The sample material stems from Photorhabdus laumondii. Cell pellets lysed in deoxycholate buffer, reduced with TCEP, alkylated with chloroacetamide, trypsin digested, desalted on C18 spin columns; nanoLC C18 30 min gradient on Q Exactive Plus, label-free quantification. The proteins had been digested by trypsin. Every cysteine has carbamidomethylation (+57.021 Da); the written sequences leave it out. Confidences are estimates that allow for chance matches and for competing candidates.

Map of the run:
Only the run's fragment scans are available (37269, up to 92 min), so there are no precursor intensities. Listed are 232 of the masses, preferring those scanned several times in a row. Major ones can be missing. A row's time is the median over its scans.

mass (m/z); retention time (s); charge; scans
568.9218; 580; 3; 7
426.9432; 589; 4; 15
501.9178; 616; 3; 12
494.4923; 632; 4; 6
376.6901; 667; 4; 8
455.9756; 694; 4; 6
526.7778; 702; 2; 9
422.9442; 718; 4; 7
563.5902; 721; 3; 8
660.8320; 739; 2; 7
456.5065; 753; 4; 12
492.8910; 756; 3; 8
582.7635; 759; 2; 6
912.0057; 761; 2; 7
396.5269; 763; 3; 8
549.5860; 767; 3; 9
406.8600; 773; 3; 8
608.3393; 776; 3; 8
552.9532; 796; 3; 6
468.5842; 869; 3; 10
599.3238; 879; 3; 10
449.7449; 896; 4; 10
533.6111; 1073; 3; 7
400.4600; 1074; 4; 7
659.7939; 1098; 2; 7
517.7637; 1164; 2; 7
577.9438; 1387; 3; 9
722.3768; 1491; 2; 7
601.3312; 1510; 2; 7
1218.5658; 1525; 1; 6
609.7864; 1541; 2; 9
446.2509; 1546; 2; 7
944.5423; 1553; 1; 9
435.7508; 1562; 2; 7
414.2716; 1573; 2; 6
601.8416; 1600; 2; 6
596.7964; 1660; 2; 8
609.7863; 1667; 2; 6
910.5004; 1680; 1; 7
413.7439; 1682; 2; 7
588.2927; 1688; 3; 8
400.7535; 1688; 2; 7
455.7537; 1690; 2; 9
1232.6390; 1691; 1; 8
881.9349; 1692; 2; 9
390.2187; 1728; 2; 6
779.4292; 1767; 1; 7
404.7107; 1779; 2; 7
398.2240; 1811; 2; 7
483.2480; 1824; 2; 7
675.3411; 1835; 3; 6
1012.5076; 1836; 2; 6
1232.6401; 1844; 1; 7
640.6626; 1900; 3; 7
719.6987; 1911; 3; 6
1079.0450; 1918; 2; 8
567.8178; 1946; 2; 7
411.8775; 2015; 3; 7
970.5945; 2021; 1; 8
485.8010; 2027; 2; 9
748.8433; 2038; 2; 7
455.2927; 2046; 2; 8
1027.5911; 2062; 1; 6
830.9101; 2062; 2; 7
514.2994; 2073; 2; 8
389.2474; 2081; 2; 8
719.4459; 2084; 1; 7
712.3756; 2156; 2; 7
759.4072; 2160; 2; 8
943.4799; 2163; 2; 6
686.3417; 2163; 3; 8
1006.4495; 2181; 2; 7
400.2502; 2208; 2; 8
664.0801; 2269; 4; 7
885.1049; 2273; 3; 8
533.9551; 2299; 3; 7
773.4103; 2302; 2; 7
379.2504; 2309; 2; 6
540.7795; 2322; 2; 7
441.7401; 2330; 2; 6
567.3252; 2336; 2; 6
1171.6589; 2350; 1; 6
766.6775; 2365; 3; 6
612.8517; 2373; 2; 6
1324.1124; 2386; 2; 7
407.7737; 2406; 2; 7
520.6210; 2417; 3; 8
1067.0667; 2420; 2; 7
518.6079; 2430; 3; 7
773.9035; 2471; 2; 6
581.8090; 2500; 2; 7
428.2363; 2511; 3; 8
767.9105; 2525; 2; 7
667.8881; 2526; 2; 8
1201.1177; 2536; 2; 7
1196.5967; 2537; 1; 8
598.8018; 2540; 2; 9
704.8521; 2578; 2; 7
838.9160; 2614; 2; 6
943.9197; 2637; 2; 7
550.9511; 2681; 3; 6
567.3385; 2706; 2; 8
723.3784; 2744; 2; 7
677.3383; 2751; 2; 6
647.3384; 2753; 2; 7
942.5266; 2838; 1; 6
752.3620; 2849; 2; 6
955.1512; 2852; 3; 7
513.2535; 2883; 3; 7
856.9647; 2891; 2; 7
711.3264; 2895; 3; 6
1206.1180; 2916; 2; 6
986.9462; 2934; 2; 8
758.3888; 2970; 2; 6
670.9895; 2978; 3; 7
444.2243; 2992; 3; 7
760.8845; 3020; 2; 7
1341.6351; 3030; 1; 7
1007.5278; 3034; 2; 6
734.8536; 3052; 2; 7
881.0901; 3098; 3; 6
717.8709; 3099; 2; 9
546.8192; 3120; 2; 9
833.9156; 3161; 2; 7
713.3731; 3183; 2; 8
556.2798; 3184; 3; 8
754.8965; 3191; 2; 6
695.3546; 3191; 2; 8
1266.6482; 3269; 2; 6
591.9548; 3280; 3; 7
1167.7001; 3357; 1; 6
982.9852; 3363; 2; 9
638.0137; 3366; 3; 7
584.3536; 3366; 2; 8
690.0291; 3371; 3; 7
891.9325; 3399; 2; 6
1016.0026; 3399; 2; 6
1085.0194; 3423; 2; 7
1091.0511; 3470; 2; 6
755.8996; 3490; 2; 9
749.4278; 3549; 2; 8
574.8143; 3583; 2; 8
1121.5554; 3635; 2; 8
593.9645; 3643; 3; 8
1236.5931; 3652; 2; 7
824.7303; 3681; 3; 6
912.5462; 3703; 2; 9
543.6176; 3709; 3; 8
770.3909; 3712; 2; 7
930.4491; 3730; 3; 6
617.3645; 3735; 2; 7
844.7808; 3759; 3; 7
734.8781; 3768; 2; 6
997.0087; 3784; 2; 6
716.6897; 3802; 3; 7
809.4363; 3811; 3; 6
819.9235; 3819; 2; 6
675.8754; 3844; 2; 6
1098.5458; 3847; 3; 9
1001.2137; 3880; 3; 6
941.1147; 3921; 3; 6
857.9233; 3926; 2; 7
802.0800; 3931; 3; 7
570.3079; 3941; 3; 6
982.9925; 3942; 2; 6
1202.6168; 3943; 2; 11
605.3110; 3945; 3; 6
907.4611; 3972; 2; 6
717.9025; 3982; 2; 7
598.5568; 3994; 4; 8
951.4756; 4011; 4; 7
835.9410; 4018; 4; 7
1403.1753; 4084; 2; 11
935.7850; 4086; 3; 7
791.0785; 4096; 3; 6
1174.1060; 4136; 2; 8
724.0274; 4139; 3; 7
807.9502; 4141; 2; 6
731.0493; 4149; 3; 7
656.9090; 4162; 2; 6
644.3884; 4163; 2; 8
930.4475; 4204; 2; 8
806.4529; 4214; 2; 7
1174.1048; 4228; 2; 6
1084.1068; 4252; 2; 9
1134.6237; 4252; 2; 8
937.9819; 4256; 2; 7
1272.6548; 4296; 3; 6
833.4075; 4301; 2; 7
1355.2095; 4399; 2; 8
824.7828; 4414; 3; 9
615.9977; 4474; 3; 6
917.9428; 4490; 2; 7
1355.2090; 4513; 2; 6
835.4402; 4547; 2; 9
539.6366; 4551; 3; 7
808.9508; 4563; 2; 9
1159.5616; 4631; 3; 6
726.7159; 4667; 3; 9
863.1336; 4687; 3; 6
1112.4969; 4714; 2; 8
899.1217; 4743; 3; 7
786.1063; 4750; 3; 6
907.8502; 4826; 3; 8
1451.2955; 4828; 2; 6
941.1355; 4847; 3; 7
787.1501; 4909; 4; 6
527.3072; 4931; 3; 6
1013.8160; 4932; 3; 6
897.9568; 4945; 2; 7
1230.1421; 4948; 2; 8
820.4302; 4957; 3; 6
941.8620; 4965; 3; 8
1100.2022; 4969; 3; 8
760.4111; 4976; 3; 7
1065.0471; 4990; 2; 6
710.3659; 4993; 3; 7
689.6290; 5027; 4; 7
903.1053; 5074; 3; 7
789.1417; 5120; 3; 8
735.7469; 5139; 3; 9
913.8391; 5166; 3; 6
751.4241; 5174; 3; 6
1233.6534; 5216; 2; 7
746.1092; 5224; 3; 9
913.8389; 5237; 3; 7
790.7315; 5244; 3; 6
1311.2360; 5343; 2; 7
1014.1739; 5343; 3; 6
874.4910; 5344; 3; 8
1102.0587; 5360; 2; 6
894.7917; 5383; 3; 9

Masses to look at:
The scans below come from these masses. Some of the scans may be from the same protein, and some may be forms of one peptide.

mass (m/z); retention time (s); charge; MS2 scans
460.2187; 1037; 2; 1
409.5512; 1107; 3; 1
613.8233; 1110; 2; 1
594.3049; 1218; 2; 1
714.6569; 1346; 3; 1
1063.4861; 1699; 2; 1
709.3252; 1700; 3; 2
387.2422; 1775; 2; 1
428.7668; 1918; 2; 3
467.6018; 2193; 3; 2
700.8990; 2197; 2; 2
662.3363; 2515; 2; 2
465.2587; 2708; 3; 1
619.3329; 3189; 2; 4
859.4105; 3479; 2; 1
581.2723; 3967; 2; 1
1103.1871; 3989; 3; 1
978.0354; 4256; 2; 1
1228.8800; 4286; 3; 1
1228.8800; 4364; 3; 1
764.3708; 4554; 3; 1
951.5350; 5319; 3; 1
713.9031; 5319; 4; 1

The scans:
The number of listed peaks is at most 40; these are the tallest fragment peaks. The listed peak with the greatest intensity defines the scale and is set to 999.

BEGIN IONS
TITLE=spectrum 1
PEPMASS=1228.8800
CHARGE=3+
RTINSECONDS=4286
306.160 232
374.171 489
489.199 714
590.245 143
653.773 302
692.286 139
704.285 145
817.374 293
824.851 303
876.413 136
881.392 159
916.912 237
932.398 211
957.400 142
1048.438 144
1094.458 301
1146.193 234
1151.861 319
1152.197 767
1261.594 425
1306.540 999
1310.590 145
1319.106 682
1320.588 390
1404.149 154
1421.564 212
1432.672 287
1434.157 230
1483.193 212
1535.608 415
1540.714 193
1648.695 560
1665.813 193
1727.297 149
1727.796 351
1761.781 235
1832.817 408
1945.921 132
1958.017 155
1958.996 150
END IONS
Candidate: ACPFEDTGGIDGYENLIAILNDPDHEEYTEMR 0.99
Explained peaks:
- 306.160: y2
- 374.171: internal PFE
- 489.199: internal PFED
- 590.245: internal PFEDT
- 653.773: y10²⁺
- 824.851: y13²⁺
- 881.392: y14²⁺
- 916.912: y15²⁺
- 957.400: y7
- 1048.438: b10
- 1094.458: y8
- 1151.861: y30³⁺
- 1152.197: y30³⁺ M+1
- 1261.594: y21²⁺
- 1306.540: y10
- 1310.590: y22-NH3²⁺
- 1319.106: y22²⁺
- 1404.149: y24²⁺
- 1421.564: y11
- 1432.672: y25²⁺
- 1483.193: y26²⁺
- 1535.608: y12
- 1540.714: y27²⁺
- 1648.695: y13
- 1727.297: y30²⁺
- 1727.796: y30²⁺ M+1
- 1761.781: y14
- 1832.817: y15
- 1945.921: y16

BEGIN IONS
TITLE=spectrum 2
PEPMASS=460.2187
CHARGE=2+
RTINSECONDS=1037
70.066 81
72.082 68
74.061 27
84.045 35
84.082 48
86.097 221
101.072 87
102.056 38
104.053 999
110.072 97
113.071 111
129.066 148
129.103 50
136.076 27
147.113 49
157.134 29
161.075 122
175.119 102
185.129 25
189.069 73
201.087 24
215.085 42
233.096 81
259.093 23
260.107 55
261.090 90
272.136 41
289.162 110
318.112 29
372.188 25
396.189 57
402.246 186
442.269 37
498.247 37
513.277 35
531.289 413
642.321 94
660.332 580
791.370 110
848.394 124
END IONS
Candidate: AGMEELNR 0.99
Explained peaks:
- 84.045: Imm-E-H2O
- 86.097: Imm-L/I
- 101.072: a2
- 102.056: Imm-E
- 104.053: Imm-M
- 129.066: b2
- 161.075: internal GM-CO
- 175.119: y1
- 189.069: internal GM
- 233.096: internal ME-CO
- 259.093: internal EE
- 260.107: b3
- 261.090: internal ME
- 272.136: y2-NH3
- 289.162: y2
- 318.112: internal GME
- 396.189: y6²⁺
- 402.246: y3
- 513.277: y4-H2O
- 531.289: y4
- 642.321: y5-H2O
- 660.332: y5
- 791.370: y6
- 848.394: y7

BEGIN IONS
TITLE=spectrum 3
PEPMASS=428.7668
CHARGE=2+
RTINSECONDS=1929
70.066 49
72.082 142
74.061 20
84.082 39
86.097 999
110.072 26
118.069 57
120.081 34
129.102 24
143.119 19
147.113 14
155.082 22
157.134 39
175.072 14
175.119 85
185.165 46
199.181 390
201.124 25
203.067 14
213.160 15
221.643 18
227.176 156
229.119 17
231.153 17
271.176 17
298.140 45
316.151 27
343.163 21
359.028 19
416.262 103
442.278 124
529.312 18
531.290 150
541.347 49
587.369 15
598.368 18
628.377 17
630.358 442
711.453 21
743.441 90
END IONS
Candidate: LLVDQIR 0.99
Explained peaks:
- 72.082: Imm-V
- 86.097: Imm-L/I
- 175.119: y1
- 185.165: internal LV-CO
- 199.181: a2
- 213.160: internal LV
- 227.176: b2
- 271.176: y2-NH3
- 343.163: internal VDQ
- 416.262: y3
- 531.290: y4
- 630.358: y5
- 743.441: y6

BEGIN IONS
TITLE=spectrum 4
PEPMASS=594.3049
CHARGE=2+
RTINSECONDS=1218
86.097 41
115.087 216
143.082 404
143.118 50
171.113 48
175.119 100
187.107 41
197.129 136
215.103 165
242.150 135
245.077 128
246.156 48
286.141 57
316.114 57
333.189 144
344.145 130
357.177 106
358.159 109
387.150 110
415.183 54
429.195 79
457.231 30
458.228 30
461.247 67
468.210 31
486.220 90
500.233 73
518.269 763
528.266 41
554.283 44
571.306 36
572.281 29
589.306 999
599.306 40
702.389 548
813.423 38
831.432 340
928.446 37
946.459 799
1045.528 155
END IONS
Candidate: AAVDELAGQSAR 0.99
Explained peaks:
- 86.097: Imm-L/I
- 115.087: a2
- 143.082: b2
- 143.118: internal AV-CO
- 171.113: internal AV
- 175.119: y1
- 187.107: internal VD-CO
- 215.103: internal VD
- 242.150: b3
- 245.077: internal DE
- 246.156: y2
- 286.141: internal AVD
- 333.189: y3
- 344.145: internal VDE
- 357.177: b4
- 358.159: internal DEL
- 415.183: internal AVDE
- 429.195: internal DELA
- 457.231: internal VDEL
- 458.228: a5
- 461.247: y4
- 468.210: b5-H2O
- 486.220: b5
- 518.269: y5
- 571.306: a6
- 572.281: y6-NH3
- 589.306: y6
- 599.306: b6
- 702.389: y7
- 813.423: y8-H2O
- 831.432: y8
- 928.446: y9-H2O
- 946.459: y9
- 1045.528: y10

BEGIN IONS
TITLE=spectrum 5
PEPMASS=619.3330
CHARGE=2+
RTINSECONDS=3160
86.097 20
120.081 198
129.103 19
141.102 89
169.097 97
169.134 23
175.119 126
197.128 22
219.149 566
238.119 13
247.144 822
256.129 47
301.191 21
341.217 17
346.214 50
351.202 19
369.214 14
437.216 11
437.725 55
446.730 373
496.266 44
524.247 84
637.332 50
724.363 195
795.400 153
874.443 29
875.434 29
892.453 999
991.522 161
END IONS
Candidate: FVVPASISFDR 0.99
Explained peaks:
- 86.097: Imm-L/I
- 120.081: Imm-F
- 141.102: internal PA-CO
- 169.097: internal PA
- 169.134: internal VP-CO
- 175.119: y1
- 197.128: internal VP
- 219.149: a2
- 238.119: internal PAS-H2O
- 247.144: b2
- 256.129: internal PAS
- 346.214: b3
- 369.214: internal PASI
- 437.216: y3
- 437.725: y8-H2O²⁺
- 446.730: y8²⁺
- 496.266: y9²⁺
- 524.247: y4
- 637.332: y5
- 724.363: y6
- 795.400: y7
- 874.443: y8-H2O
- 875.434: y8-NH3
- 892.453: y8
- 991.522: y9

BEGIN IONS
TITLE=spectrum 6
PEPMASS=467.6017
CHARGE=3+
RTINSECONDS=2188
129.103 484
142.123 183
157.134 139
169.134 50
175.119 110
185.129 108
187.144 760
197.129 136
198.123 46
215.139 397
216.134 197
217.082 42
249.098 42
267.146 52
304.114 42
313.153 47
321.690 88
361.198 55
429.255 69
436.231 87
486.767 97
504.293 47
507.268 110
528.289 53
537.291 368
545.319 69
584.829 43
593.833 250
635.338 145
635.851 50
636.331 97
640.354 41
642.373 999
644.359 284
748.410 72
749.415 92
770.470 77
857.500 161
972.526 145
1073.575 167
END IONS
Candidate: ITLTDSKPAIWR 0.99
Explained peaks:
- 157.134: internal AI-CO
- 175.119: y1
- 185.129: internal AI
- 187.144: a2
- 197.129: b2-H2O
- 198.123: internal SK-H2O
- 215.139: b2
- 216.134: internal SK
- 217.082: internal TD
- 304.114: internal TDS
- 321.690: y5²⁺
- 361.198: y2
- 486.767: y8²⁺
- 528.289: y4-NH3
- 537.291: y9²⁺
- 545.319: y4
- 584.829: y10-H2O²⁺
- 593.833: y10²⁺
- 642.373: y5
- 644.359: y11²⁺
- 770.470: y6
- 857.500: y7
- 972.526: y8
- 1073.575: y9

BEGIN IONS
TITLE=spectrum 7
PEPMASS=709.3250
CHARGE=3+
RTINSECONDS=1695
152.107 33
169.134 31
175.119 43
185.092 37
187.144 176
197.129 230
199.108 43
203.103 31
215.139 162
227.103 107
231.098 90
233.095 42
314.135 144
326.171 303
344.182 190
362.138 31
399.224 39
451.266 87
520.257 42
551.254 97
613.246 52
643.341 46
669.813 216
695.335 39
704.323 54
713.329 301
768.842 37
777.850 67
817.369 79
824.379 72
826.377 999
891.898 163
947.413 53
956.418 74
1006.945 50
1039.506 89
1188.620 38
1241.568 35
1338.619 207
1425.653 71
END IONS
Candidate: LTEMPESPSDSKEEDLYR 0.99
Explained peaks:
- 175.119: y1
- 185.092: internal SP
- 187.144: a2
- 197.129: b2-H2O
- 199.108: internal PE-CO
- 203.103: internal TE-CO
- 215.139: b2
- 227.103: internal PE
- 231.098: internal TE
- 314.135: internal PES
- 326.171: b3-H2O
- 344.182: b3
- 362.138: internal TEM
- 451.266: y3
- 520.257: y8²⁺
- 613.246: internal PESPSD
- 669.813: y11²⁺
- 695.335: y5
- 704.323: y12-H2O²⁺
- 713.329: y12²⁺
- 768.842: y13-H2O²⁺
- 777.850: y13²⁺
- 817.369: y14-H2O²⁺
- 824.379: y6
- 826.377: y14²⁺
- 891.898: y15²⁺
- 947.413: y16-H2O²⁺
- 956.418: y16²⁺
- 1006.945: y17²⁺
- 1039.506: y8
- 1241.568: y10
- 1338.619: y11
- 1425.653: y12

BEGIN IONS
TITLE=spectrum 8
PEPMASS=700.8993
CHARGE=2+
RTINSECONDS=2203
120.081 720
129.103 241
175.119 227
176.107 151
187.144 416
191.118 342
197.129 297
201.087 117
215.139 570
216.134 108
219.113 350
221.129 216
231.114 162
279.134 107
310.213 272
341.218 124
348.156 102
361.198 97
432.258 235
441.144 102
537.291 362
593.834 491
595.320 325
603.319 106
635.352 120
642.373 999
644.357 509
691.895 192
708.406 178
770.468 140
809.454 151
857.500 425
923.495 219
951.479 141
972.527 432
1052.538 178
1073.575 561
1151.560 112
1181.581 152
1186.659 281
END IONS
The same neutral mass as scan 6, in a different charge state and at about the same time. The peaks in common include that scan's y5, y6, y7, y8, y9, y9²⁺, y10²⁺ and y11²⁺.
Candidate: ITLTDSKPAIWR 0.99
Explained peaks:
- 175.119: y1
- 187.144: a2
- 197.129: b2-H2O
- 215.139: b2
- 216.134: internal SK
- 310.213: b3-H2O
- 361.198: y2
- 537.291: y9²⁺
- 593.834: y10²⁺
- 635.352: y11-H2O²⁺
- 642.373: y5
- 644.357: y11²⁺
- 691.895: p-H2O²⁺
- 770.468: y6
- 857.500: y7
- 972.527: y8
- 1073.575: y9
- 1186.659: y10

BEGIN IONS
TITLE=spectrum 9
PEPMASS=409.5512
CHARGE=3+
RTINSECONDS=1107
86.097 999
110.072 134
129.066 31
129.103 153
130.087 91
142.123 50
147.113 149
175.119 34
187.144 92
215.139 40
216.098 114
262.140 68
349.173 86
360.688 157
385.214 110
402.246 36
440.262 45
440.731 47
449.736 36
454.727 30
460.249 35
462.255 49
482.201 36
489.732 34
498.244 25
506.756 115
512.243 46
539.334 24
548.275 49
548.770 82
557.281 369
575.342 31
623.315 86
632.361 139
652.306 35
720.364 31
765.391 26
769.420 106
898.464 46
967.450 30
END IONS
Candidate: ITNEHGLLSDK 0.99
Explained peaks:
- 86.097: Imm-L/I
- 110.072: Imm-H
- 129.103: y1-H2O
- 130.087: y1-NH3
- 147.113: y1
- 187.144: a2
- 215.139: b2
- 216.098: internal TN
- 262.140: y2
- 349.173: y3
- 385.214: y7²⁺
- 440.731: y8-H2O²⁺
- 449.736: y8²⁺
- 462.255: y4
- 482.201: internal TNEH
- 498.244: y9-NH3²⁺
- 506.756: y9²⁺
- 548.275: y10-H2O²⁺
- 548.770: y10-NH3²⁺
- 557.281: y10²⁺
- 575.342: y5
- 632.361: y6
- 652.306: b6
- 765.391: b7
- 769.420: y7
- 898.464: y8

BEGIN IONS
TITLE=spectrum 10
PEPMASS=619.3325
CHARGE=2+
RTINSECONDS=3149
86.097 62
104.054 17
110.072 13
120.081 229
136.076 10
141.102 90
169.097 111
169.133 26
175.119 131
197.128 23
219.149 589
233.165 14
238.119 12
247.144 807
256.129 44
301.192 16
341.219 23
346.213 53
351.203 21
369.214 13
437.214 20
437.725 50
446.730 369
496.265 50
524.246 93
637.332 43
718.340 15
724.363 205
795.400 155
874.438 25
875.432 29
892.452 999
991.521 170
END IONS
The same precursor as scan 5 and at about the same time. Recurring here: that scan's y4, y5, y6, y7, y8, y8²⁺, y9 and y9²⁺.
Candidate: FVVPASISFDR 0.99
Explained peaks:
- 86.097: Imm-L/I
- 120.081: Imm-F
- 141.102: internal PA-CO
- 169.097: internal PA
- 169.133: internal VP-CO
- 175.119: y1
- 197.128: internal VP
- 219.149: a2
- 238.119: internal PAS-H2O
- 247.144: b2
- 256.129: internal PAS
- 346.213: b3
- 369.214: internal PASI
- 437.214: y3
- 437.725: y8-H2O²⁺
- 446.730: y8²⁺
- 496.265: y9²⁺
- 524.246: y4
- 637.332: y5
- 724.363: y6
- 795.400: y7
- 874.438: y8-H2O
- 875.432: y8-NH3
- 892.452: y8
- 991.521: y9

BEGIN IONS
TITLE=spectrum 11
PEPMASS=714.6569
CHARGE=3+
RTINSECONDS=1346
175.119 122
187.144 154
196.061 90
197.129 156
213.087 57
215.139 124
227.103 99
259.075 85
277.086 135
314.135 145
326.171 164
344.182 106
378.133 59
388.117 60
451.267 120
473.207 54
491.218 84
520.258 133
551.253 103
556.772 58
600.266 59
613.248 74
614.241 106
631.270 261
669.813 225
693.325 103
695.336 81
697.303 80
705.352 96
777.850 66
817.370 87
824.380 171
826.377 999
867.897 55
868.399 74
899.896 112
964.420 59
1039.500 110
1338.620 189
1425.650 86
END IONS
Against scan 7, this peptide measures about 16.00 Da heavier. Shared peaks include that scan's y6, y8, y8²⁺, y11, y11²⁺, y12, y13²⁺ and y14²⁺. Shifted by that mass, divided by the ion's charge: scan 7's y15²⁺ to 899.896, y16²⁺ to 964.420.
Candidate: LTEM(ox)PESPSDSKEEDLYR 0.99
Explained peaks:
- 175.119: y1
- 187.144: a2
- 197.129: b2-H2O
- 215.139: b2
- 227.103: internal PE
- 259.075: internal EM(ox)-H2O
- 277.086: internal EM(ox)
- 314.135: internal PES
- 326.171: b3-H2O
- 344.182: b3
- 378.133: internal TEM(ox)
- 451.267: y3
- 473.207: b4-H2O
- 491.218: b4
- 520.258: y8²⁺
- 600.266: y15³⁺
- 613.248: internal PESPSD
- 669.813: y11²⁺
- 693.325: p-CH4SO³⁺
- 695.336: y5
- 777.850: y13²⁺
- 817.370: y14-H2O²⁺
- 824.380: y6
- 826.377: y14²⁺
- 867.897: y15-CH4SO²⁺
- 868.399: y15-CH4SO²⁺ M+1
- 899.896: y15²⁺
- 964.420: y16²⁺
- 1039.500: y8
- 1338.620: y11
- 1425.650: y12

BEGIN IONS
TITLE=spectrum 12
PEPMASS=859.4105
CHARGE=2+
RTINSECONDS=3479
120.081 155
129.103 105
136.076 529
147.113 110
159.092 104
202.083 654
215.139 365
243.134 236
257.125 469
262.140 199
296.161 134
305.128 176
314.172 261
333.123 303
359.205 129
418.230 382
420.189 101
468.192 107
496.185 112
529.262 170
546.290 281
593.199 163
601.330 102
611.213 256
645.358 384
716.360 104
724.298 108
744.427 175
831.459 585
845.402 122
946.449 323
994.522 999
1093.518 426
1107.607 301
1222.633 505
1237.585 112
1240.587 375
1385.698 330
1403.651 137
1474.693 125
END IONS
Candidate: unknown

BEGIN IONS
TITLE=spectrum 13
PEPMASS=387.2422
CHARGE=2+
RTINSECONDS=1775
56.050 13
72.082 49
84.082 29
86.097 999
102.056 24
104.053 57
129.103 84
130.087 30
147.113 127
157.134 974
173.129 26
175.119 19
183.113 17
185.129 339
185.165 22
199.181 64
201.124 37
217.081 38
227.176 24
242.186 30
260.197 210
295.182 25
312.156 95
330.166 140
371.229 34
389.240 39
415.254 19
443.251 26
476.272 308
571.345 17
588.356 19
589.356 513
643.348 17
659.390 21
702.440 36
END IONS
Candidate: ALISELK 0.98
Explained peaks:
- 84.082: Imm-K-NH3
- 86.097: Imm-L/I
- 102.056: Imm-E
- 129.103: y1-H2O
- 130.087: y1-NH3
- 147.113: y1
- 157.134: a2
- 173.129: internal IS-CO
- 183.113: internal IS-H2O
- 185.129: b2
- 199.181: internal LI-CO
- 201.124: internal IS
- 217.081: internal SE
- 227.176: internal LI
- 242.186: y2-H2O
- 260.197: y2
- 295.182: y5²⁺
- 312.156: internal ISE-H2O
- 330.166: internal ISE
- 371.229: y3-H2O
- 389.240: y3
- 443.251: internal LISE
- 476.272: y4
- 571.345: y5-H2O
- 589.356: y5
- 702.440: y6

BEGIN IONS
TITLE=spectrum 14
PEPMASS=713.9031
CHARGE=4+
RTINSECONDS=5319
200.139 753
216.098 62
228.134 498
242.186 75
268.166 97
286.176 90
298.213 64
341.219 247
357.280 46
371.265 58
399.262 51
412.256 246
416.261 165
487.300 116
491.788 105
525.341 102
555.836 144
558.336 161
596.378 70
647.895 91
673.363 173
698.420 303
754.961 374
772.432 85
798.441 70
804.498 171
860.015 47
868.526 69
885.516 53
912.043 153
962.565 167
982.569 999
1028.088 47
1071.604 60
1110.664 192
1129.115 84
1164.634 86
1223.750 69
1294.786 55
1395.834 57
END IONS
Candidate: NIIALADSMTSQVLTAIKPLVDAAGIAR 0.99
Explained peaks:
- 200.139: a2
- 216.098: internal SQ
- 228.134: b2
- 242.186: internal IK
- 268.166: internal LTA-H2O
- 286.176: internal LTA
- 298.213: internal IIA
- 341.219: b3
- 399.262: internal LTAI
- 412.256: b4
- 416.261: y4
- 487.300: y5
- 491.788: y10²⁺
- 525.341: b5
- 555.836: y11²⁺
- 558.336: y6
- 596.378: b6
- 647.895: y13²⁺
- 673.363: y7
- 698.420: y14²⁺
- 754.961: y15²⁺
- 772.432: y8
- 798.441: b8
- 804.498: y16²⁺
- 860.015: y17-NH3²⁺
- 868.526: y17²⁺
- 885.516: y9
- 912.043: y18²⁺
- 962.565: y19²⁺
- 982.569: y10
- 1028.088: y20²⁺
- 1071.604: y21²⁺
- 1110.664: y11
- 1129.115: y22²⁺
- 1164.634: y23²⁺
- 1223.750: y12
- 1294.786: y13
- 1395.834: y14

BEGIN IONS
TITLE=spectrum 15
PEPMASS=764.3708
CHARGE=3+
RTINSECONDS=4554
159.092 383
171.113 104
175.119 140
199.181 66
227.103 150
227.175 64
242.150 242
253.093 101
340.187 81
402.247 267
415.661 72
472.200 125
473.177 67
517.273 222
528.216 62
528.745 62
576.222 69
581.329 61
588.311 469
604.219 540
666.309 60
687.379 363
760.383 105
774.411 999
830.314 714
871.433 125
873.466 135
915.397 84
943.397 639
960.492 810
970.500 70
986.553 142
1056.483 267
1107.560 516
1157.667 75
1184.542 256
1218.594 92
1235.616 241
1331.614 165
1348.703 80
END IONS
Candidate: HDYGMPEILQFWSVADNIR 0.99
Explained peaks:
- 159.092: Imm-W
- 171.113: internal VA
- 175.119: y1
- 199.181: internal IL-CO
- 227.103: internal PE
- 227.175: internal IL
- 242.150: internal LQ
- 253.093: b2
- 340.187: internal PEI
- 402.247: y3
- 415.661: b7²⁺
- 472.200: b8²⁺
- 473.177: b4
- 517.273: y4
- 528.745: b9²⁺
- 576.222: a5
- 581.329: internal PEILQ
- 588.311: y5
- 604.219: b5
- 666.309: b11²⁺
- 687.379: y6
- 774.411: y7
- 830.314: b7
- 915.397: a8
- 943.397: b8
- 960.492: y8
- 1056.483: b9
- 1107.560: y9
- 1184.542: b10
- 1218.594: y10-NH3
- 1235.616: y10
- 1331.614: b11
- 1348.703: y11

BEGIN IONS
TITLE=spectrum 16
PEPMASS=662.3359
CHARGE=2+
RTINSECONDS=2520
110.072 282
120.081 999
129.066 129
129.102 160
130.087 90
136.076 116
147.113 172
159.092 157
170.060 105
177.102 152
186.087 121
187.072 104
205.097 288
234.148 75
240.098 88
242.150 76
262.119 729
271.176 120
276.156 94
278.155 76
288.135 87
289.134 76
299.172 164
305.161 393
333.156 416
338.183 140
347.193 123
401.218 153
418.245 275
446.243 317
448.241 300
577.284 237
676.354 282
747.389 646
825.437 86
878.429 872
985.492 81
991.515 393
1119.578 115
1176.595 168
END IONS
Candidate: FGGALMAVETAEK 0.99
Explained peaks:
- 120.081: Imm-F
- 129.066: internal GA
- 129.102: y1-H2O
- 130.087: y1-NH3
- 147.113: y1
- 177.102: a2
- 186.087: internal GGA
- 205.097: b2
- 242.150: internal GAL
- 262.119: b3
- 276.156: y2
- 299.172: internal GGAL
- 305.161: a4
- 333.156: b4
- 347.193: y3
- 418.245: a5
- 446.243: b5
- 448.241: y4
- 577.284: b6
- 676.354: y6
- 747.389: b8
- 878.429: y8
- 991.515: y9
- 1119.578: y11
- 1176.595: y12

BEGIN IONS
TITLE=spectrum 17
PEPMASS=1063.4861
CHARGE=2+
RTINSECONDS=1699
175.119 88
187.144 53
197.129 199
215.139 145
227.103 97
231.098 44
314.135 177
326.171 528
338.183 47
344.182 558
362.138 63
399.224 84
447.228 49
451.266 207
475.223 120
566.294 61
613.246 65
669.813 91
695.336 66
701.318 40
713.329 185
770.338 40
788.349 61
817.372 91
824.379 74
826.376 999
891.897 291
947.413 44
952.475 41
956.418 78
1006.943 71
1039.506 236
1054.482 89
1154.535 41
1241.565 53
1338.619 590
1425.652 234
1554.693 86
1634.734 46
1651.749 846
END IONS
Same neutral mass as scan 7, at another charge and at about the same time. The peaks in common include scan 7's y11, y11²⁺, y12, y12²⁺, y14²⁺, y15²⁺, y16²⁺ and y17²⁺.
Candidate: LTEMPESPSDSKEEDLYR 0.99
Explained peaks:
- 175.119: y1
- 187.144: a2
- 197.129: b2-H2O
- 215.139: b2
- 227.103: internal PE
- 231.098: internal TE
- 314.135: internal PES
- 326.171: b3-H2O
- 338.183: y2
- 344.182: b3
- 362.138: internal TEM
- 447.228: a4
- 451.266: y3
- 475.223: b4
- 566.294: y4
- 613.246: internal PESPSD
- 669.813: y11²⁺
- 695.336: y5
- 701.318: b6
- 713.329: y12²⁺
- 770.338: b7-H2O
- 788.349: b7
- 817.372: y14-H2O²⁺
- 824.379: y6
- 826.376: y14²⁺
- 891.897: y15²⁺
- 947.413: y16-H2O²⁺
- 952.475: y7
- 956.418: y16²⁺
- 1006.943: y17²⁺
- 1039.506: y8
- 1054.482: p-H2O²⁺
- 1154.535: y9
- 1241.565: y10
- 1338.619: y11
- 1425.652: y12
- 1554.693: y13
- 1651.749: y14

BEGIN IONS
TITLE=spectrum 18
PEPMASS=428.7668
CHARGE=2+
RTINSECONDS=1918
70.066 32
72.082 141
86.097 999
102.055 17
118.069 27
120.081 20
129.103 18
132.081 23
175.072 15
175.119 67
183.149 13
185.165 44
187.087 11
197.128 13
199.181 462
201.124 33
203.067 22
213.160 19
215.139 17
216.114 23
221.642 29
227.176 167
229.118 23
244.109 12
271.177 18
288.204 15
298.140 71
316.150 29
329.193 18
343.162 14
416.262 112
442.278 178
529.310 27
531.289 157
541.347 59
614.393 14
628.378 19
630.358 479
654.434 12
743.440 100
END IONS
Same precursor as scan 3 and at about the same time. Shared peaks include scan 3's b2, y1, y3, y4, y5 and y6.
Candidate: LLVDQIR 0.99
Explained peaks:
- 72.082: Imm-V
- 86.097: Imm-L/I
- 175.119: y1
- 185.165: internal LV-CO
- 199.181: a2
- 213.160: internal LV
- 227.176: b2
- 271.177: y2-NH3
- 288.204: y2
- 343.162: internal VDQ
- 416.262: y3
- 531.289: y4
- 630.358: y5
- 743.440: y6
Further peaks fit a co-eluting peptide: IDVSLPGR, 2+, precursor 428.75. Ions: b2 229.118, y3 329.193, y4 442.278, y5 529.310, y6 628.378

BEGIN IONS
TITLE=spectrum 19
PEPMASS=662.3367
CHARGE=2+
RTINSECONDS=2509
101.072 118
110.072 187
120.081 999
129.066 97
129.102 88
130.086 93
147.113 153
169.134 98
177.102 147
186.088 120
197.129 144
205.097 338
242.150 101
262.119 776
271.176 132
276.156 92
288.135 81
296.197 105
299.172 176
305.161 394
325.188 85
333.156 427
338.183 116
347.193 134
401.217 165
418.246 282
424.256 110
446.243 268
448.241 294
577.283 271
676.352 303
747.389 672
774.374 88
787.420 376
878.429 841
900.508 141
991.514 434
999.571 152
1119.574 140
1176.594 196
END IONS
Same precursor as scan 16 and at about the same time. The peaks in common include scan 16's y2, y3, y4, y6, y8, y9, y11 and y12.
Candidate: FGGALMAVETAEK 0.99
Explained peaks:
- 101.072: internal GA-CO
- 120.081: Imm-F
- 129.066: internal GA
- 129.102: y1-H2O
- 130.086: y1-NH3
- 147.113: y1
- 177.102: a2
- 186.088: internal GGA
- 205.097: b2
- 242.150: internal GAL
- 262.119: b3
- 276.156: y2
- 299.172: internal GGAL
- 305.161: a4
- 333.156: b4
- 347.193: y3
- 418.246: a5
- 446.243: b5
- 448.241: y4
- 577.283: b6
- 676.352: y6
- 747.389: b8
- 878.429: y8
- 991.514: y9
- 1119.574: y11
- 1176.594: y12

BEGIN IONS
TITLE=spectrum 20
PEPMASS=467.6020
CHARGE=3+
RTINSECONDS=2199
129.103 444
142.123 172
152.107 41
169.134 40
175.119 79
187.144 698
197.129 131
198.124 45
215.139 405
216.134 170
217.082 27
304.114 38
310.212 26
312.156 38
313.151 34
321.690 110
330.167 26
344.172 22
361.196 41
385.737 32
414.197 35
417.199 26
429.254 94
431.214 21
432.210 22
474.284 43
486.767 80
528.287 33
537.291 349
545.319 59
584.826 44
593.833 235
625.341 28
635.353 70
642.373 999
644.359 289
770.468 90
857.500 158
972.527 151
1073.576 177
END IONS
Same neutral mass as scan 8, at another charge and at about the same time. Shared peaks include that scan's y5, y6, y7, y8, y9, y9²⁺, y10²⁺ and y11²⁺.
Candidate: ITLTDSKPAIWR 0.99
Explained peaks:
- 175.119: y1
- 187.144: a2
- 197.129: b2-H2O
- 198.124: internal SK-H2O
- 215.139: b2
- 216.134: internal SK
- 217.082: internal TD
- 304.114: internal TDS
- 310.212: b3-H2O
- 312.156: internal LTD-H2O
- 321.690: y5²⁺
- 330.167: internal LTD
- 344.172: y2-NH3
- 361.196: y2
- 385.737: y6²⁺
- 417.199: internal LTDS
- 431.214: internal TLTD
- 432.210: internal TDSK
- 474.284: y3
- 486.767: y8²⁺
- 537.291: y9²⁺
- 545.319: y4
- 584.826: y10-H2O²⁺
- 593.833: y10²⁺
- 625.341: y5-NH3
- 635.353: y11-H2O²⁺
- 642.373: y5
- 644.359: y11²⁺
- 770.468: y6
- 857.500: y7
- 972.527: y8
- 1073.576: y9

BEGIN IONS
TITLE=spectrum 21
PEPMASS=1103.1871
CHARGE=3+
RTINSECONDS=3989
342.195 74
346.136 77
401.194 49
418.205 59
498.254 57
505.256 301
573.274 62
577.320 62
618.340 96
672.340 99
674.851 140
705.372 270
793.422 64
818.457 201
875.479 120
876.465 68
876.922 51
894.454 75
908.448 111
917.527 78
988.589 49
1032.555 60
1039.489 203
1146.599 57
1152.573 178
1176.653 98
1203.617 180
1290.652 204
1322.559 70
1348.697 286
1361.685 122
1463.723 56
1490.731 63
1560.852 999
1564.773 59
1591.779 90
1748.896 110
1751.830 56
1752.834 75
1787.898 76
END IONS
Candidate: MVDINVADEGDYPTPVTEASGNDVLSIGCLR 0.99
Explained peaks:
- 498.254: internal PVTEA
- 505.256: y4
- 573.274: b5
- 618.340: y5
- 672.340: b6
- 705.372: y6
- 818.457: y7
- 894.454: y17²⁺
- 917.527: y8
- 1032.555: y9
- 1146.599: y10
- 1203.617: y11
- 1290.652: y12
- 1322.559: b12
- 1361.685: y13
- 1490.731: y14
- 1591.779: y15
- 1787.898: y17

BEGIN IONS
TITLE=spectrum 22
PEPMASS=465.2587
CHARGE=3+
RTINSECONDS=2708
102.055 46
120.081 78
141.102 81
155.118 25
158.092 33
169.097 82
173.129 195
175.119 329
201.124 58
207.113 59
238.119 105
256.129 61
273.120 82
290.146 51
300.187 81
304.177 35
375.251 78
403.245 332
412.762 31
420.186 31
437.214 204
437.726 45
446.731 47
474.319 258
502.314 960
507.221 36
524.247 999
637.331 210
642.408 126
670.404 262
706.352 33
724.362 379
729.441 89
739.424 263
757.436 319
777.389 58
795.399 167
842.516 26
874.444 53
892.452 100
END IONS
Relative to scan 5, the neutral mass is about 156.10 Da heavier. The peaks in common include scan 5's y1, y3, y4, y5, y6, y7, y8 and y8²⁺. Moved by the same mass: scan 5's b2 to 403.245 (b3 here), b3 to 502.314 (b4 here).
Candidate: RFVVPASISFDR 0.99
Explained peaks:
- 120.081: Imm-F
- 141.102: internal PA-CO
- 158.092: y1-NH3
- 169.097: internal PA
- 173.129: internal SI-CO
- 175.119: y1
- 201.124: internal SI
- 238.119: internal PAS-H2O
- 256.129: internal PAS
- 273.120: y2-NH3
- 290.146: y2
- 300.187: b5²⁺
- 304.177: b2
- 375.251: a3
- 403.245: b3
- 420.186: y3-NH3
- 437.214: y3
- 437.726: y8-H2O²⁺
- 446.731: y8²⁺
- 474.319: a4
- 502.314: b4
- 507.221: y4-NH3
- 524.247: y4
- 637.331: y5
- 642.408: a6
- 670.404: b6
- 706.352: y6-H2O
- 724.362: y6
- 729.441: a7
- 739.424: b7-H2O
- 757.436: b7
- 777.389: y7-H2O
- 795.399: y7
- 874.444: y8-H2O
- 892.452: y8

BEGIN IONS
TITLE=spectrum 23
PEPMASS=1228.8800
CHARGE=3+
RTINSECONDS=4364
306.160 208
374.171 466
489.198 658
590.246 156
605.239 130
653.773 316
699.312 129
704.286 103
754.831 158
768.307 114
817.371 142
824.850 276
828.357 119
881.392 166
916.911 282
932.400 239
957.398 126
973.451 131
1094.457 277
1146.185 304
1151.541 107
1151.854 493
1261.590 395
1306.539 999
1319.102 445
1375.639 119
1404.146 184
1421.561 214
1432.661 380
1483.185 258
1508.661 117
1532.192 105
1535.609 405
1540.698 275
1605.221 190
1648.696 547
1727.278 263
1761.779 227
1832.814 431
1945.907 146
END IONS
The same precursor as scan 1. The peaks in common include scan 1's y21²⁺, y22²⁺, y24²⁺, y25²⁺, y26²⁺, y27²⁺, y30²⁺ and y30³⁺.
Candidate: ACPFEDTGGIDGYENLIAILNDPDHEEYTEMR 0.99
Explained peaks:
- 306.160: y2
- 374.171: internal PFE
- 489.198: internal PFED
- 590.246: internal PFEDT
- 605.239: b5
- 653.773: y10²⁺
- 699.312: y5
- 768.307: y12²⁺
- 824.850: y13²⁺
- 828.357: y6
- 881.392: y14²⁺
- 916.911: y15²⁺
- 957.398: y7
- 973.451: y16²⁺
- 1094.457: y8
- 1151.541: y19²⁺
- 1151.854: y30³⁺
- 1261.590: y21²⁺
- 1306.539: y10
- 1319.102: y22²⁺
- 1375.639: y23²⁺
- 1404.146: y24²⁺
- 1421.561: y11
- 1432.661: y25²⁺
- 1483.185: y26²⁺
- 1532.192: y27-NH3²⁺
- 1535.609: y12
- 1540.698: y27²⁺
- 1605.221: y28²⁺
- 1648.696: y13
- 1727.278: y30²⁺
- 1761.779: y14
- 1832.814: y15
- 1945.907: y16

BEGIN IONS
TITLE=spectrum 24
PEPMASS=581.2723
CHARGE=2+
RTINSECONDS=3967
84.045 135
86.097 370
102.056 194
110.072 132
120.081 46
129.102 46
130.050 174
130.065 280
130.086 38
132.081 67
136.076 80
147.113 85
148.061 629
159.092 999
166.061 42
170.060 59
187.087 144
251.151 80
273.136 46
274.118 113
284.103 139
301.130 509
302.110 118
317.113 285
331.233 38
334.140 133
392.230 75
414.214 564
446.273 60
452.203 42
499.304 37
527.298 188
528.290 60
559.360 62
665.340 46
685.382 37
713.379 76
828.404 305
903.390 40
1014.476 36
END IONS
Candidate: YHLLWDWE 0.99
Explained peaks:
- 84.045: Imm-E-H2O
- 86.097: Imm-L/I
- 102.056: Imm-E
- 110.072: Imm-H
- 130.050: y1-H2O
- 136.076: Imm-Y
- 148.061: y1
- 159.092: Imm-W
- 251.151: internal HL
- 273.136: a2
- 274.118: internal WD-CO
- 301.130: b2
- 302.110: internal WD
- 334.140: y2
- 414.214: b3
- 499.304: a4
- 527.298: b4
- 528.290: internal LLWD
- 685.382: a5
- 713.379: b5
- 828.404: b6
- 1014.476: b7

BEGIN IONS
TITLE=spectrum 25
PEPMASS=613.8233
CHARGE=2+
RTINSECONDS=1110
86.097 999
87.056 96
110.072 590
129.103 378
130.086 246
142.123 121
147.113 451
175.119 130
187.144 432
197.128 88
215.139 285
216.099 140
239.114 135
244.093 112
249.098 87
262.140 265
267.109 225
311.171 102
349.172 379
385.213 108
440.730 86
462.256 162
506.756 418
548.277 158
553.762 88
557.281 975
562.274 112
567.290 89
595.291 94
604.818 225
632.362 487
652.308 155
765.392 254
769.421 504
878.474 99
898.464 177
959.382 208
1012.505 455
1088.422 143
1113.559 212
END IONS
Same neutral mass as scan 9, at another charge and at about the same time. Recurring here: scan 9's y3, y4, y6, y7, y7²⁺, y8, y9²⁺ and y10²⁺.
Candidate: ITNEHGLLSDK 0.99
Explained peaks:
- 86.097: Imm-L/I
- 87.056: Imm-N
- 110.072: Imm-H
- 129.103: y1-H2O
- 130.086: y1-NH3
- 147.113: y1
- 187.144: a2
- 197.128: b2-H2O
- 215.139: b2
- 216.099: internal TN
- 239.114: internal EH-CO
- 244.093: internal NE
- 249.098: internal EH-H2O
- 262.140: y2
- 267.109: internal EH
- 311.171: b3-H2O
- 349.172: y3
- 385.213: y7²⁺
- 440.730: y8-H2O²⁺
- 462.256: y4
- 506.756: y9²⁺
- 548.277: y10-H2O²⁺
- 557.281: y10²⁺
- 604.818: p-H2O²⁺
- 632.362: y6
- 652.308: b6
- 765.392: b7
- 769.421: y7
- 878.474: b8
- 898.464: y8
- 1012.505: y9
- 1113.559: y10

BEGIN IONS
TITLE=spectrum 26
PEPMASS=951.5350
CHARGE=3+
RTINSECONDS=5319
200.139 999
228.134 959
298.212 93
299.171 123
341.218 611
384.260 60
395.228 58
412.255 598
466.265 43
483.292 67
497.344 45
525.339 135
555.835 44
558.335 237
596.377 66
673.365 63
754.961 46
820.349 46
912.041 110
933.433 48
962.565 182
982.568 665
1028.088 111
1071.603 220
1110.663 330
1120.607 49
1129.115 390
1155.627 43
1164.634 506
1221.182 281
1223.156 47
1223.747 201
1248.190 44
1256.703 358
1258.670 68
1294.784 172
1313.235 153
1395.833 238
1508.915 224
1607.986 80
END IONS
Same neutral mass as scan 14, in a different charge state and at about the same time. Shared peaks include scan 14's y14, y15²⁺, y18²⁺, y19²⁺, y20²⁺, y21²⁺, y22²⁺ and y23²⁺.
Candidate: NIIALADSMTSQVLTAIKPLVDAAGIAR 0.99
Explained peaks:
- 200.139: a2
- 228.134: b2
- 298.212: internal IIA
- 341.218: b3
- 384.260: a4
- 395.228: b4-NH3
- 412.255: b4
- 497.344: a5
- 525.339: b5
- 555.835: y11²⁺
- 558.335: y6
- 596.377: b6
- 673.365: y7
- 754.961: y15²⁺
- 912.041: y18²⁺
- 962.565: y19²⁺
- 982.568: y10
- 1028.088: y20²⁺
- 1071.603: y21²⁺
- 1110.663: y11
- 1120.607: y22-NH3²⁺
- 1129.115: y22²⁺
- 1155.627: y23-H2O²⁺
- 1164.634: y23²⁺
- 1221.182: y24²⁺
- 1223.747: y12
- 1248.190: y25-NH3²⁺
- 1256.703: y25²⁺
- 1294.784: y13
- 1313.235: y26²⁺
- 1395.833: y14
- 1508.915: y15
- 1607.986: y16

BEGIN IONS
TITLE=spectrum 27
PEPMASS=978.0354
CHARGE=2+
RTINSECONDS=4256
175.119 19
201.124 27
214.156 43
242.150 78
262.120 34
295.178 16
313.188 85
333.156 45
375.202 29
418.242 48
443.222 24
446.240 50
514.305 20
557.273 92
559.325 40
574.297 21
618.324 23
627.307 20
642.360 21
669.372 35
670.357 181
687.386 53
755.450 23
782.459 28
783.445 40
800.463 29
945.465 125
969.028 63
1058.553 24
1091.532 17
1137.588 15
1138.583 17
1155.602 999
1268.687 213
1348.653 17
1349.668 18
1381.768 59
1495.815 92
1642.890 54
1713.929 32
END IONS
Candidate: QLAFNLLPLPTEAEGSVR 0.99
Explained peaks:
- 175.119: y1
- 214.156: a2
- 242.150: b2
- 262.120: internal FN
- 295.178: b3-H2O
- 313.188: b3
- 333.156: internal AFN
- 375.202: internal FNL
- 418.242: y4
- 446.240: internal LAFN
- 557.273: b5-NH3
- 574.297: b5
- 618.324: y6
- 669.372: b6-H2O
- 670.357: b6-NH3
- 687.386: b6
- 782.459: b7-H2O
- 783.445: b7-NH3
- 800.463: b7
- 945.465: y9
- 969.028: p-H2O²⁺
- 1058.553: y10
- 1137.588: y11-H2O
- 1138.583: y11-NH3
- 1155.602: y11
- 1268.687: y12
- 1381.768: y13
- 1495.815: y14
- 1642.890: y15
- 1713.929: y16

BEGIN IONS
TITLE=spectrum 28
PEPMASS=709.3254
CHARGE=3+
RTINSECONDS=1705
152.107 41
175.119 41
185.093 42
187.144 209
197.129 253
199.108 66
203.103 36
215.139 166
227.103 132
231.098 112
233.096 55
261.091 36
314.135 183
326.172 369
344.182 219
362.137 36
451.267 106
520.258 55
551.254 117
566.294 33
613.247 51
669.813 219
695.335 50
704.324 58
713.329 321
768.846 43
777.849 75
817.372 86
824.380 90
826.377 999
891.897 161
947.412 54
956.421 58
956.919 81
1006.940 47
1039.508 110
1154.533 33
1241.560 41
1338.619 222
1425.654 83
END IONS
The same precursor as scan 7 and at about the same time. Recurring here: that scan's y11²⁺, y12, y12²⁺, y13²⁺, y14²⁺, y15²⁺, y16²⁺ and y17²⁺.
Candidate: LTEMPESPSDSKEEDLYR 0.99
Explained peaks:
- 175.119: y1
- 185.093: internal SP
- 187.144: a2
- 197.129: b2-H2O
- 199.108: internal PE-CO
- 203.103: internal TE-CO
- 215.139: b2
- 227.103: internal PE
- 231.098: internal TE
- 233.096: internal EM-CO
- 261.091: internal EM
- 314.135: internal PES
- 326.172: b3-H2O
- 344.182: b3
- 362.137: internal TEM
- 451.267: y3
- 520.258: y8²⁺
- 566.294: y4
- 613.247: internal PESPSD
- 669.813: y11²⁺
- 695.335: y5
- 704.324: y12-H2O²⁺
- 713.329: y12²⁺
- 768.846: y13-H2O²⁺
- 777.849: y13²⁺
- 817.372: y14-H2O²⁺
- 824.380: y6
- 826.377: y14²⁺
- 891.897: y15²⁺
- 947.412: y16-H2O²⁺
- 956.421: y16²⁺
- 956.919: y16²⁺ M+1
- 1006.940: y17²⁺
- 1039.508: y8
- 1154.533: y9
- 1241.560: y10
- 1338.619: y11
- 1425.654: y12

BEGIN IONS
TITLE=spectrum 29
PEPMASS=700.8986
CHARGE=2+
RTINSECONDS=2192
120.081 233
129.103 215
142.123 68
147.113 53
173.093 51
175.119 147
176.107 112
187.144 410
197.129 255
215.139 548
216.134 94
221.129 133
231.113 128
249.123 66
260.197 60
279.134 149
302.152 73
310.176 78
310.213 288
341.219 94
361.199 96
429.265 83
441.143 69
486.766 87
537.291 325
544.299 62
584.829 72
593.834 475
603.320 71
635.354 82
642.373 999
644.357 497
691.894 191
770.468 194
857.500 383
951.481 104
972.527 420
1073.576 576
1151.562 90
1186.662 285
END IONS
Same neutral mass as scan 6, in a different charge state and at about the same time. The peaks in common include scan 6's y6, y7, y8, y8²⁺, y9, y9²⁺, y10²⁺ and y11²⁺.
Candidate: ITLTDSKPAIWR 0.99
Explained peaks:
- 175.119: y1
- 187.144: a2
- 197.129: b2-H2O
- 215.139: b2
- 216.134: internal SK
- 310.213: b3-H2O
- 361.199: y2
- 486.766: y8²⁺
- 537.291: y9²⁺
- 544.299: b5
- 584.829: y10-H2O²⁺
- 593.834: y10²⁺
- 635.354: y11-H2O²⁺
- 642.373: y5
- 644.357: y11²⁺
- 691.894: p-H2O²⁺
- 770.468: y6
- 857.500: y7
- 972.527: y8
- 1073.576: y9
- 1186.662: y10

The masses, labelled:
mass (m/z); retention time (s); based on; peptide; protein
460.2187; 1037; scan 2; AGMEELNR; Antitoxin (A0A6L9JTQ5)
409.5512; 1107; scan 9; ITNEHGLLSDK; Antitoxin (A0A6L9JTQ5)
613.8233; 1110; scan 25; ITNEHGLLSDK; Antitoxin (A0A6L9JTQ5)
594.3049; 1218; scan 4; AAVDELAGQSAR; Aspartate-semialdehyde dehydrogenase (A0A6L9JP97)
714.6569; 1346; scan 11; LTEM(ox)PESPSDSKEEDLYR; Plasmid pRiA4b ORF-3 family protein (A0A6L9JT62)
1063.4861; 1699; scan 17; LTEMPESPSDSKEEDLYR; Plasmid pRiA4b ORF-3 family protein (A0A6L9JT62)
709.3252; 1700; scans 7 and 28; LTEMPESPSDSKEEDLYR; Plasmid pRiA4b ORF-3 family protein (A0A6L9JT62)
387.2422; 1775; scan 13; ALISELK; Antitoxin (A0A6L9JTQ5)
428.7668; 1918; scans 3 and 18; LLVDQIR; Aspartate-semialdehyde dehydrogenase (A0A6L9JP97)
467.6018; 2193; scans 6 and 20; ITLTDSKPAIWR; Plasmid pRiA4b ORF-3 family protein (A0A6L9JT62)
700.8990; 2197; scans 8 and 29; ITLTDSKPAIWR; Plasmid pRiA4b ORF-3 family protein (A0A6L9JT62)
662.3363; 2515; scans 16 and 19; FGGALMAVETAEK; Aspartate-semialdehyde dehydrogenase (A0A6L9JP97)
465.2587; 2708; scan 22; RFVVPASISFDR; Plasmid pRiA4b ORF-3 family protein (A0A6L9JT62)
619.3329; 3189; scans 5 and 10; FVVPASISFDR; Plasmid pRiA4b ORF-3 family protein (A0A6L9JT62)
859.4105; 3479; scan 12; no label; -
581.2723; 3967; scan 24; YHLLWDWE; Plasmid pRiA4b ORF-3 family protein (A0A6L9JT62)
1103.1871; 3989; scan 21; MVDINVADEGDYPTPVTEASGNDVLSIGCLR; Aspartate-semialdehyde dehydrogenase (A0A6L9JP97)
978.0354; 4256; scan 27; QLAFNLLPLPTEAEGSVR; Aspartate-semialdehyde dehydrogenase (A0A6L9JP97)
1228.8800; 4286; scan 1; ACPFEDTGGIDGYENLIAILNDPDHEEYTEMR; Plasmid pRiA4b ORF-3 family protein (A0A6L9JT62)
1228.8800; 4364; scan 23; ACPFEDTGGIDGYENLIAILNDPDHEEYTEMR; Plasmid pRiA4b ORF-3 family protein (A0A6L9JT62)
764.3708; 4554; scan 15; HDYGMPEILQFWSVADNIR; Aspartate-semialdehyde dehydrogenase (A0A6L9JP97)
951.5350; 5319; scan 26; NIIALADSMTSQVLTAIKPLVDAAGIAR; Aspartate-semialdehyde dehydrogenase (A0A6L9JP97)
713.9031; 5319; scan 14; NIIALADSMTSQVLTAIKPLVDAAGIAR; Aspartate-semialdehyde dehydrogenase (A0A6L9JP97)

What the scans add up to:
- Scans 1, 5, 6, 7, 8, 10, 11, 17, 20, 22, 23, 24, 28 and 29: 6 peptides of Plasmid pRiA4b ORF-3 family protein (GPY51_19685, A0A6L9JT62). These scans cover residues 10-33, 59-76, 126-157 and 197-204 of its 204 residues.
- Scans 2, 9, 13 and 25: 3 peptides of Antitoxin (GPY51_20185, A0A6L9JTQ5). These scans cover residues 38-44 and 57-75 of its 79 residues.
- Scans 3, 4, 14, 15, 16, 18, 19, 21, 26 and 27: 7 peptides of Aspartate-semialdehyde dehydrogenase (GPY51_20400, A0A6L9JP97). These scans cover residues 125-152, 167-178, 193-210, 214-220 and 267-329 of its 336 residues.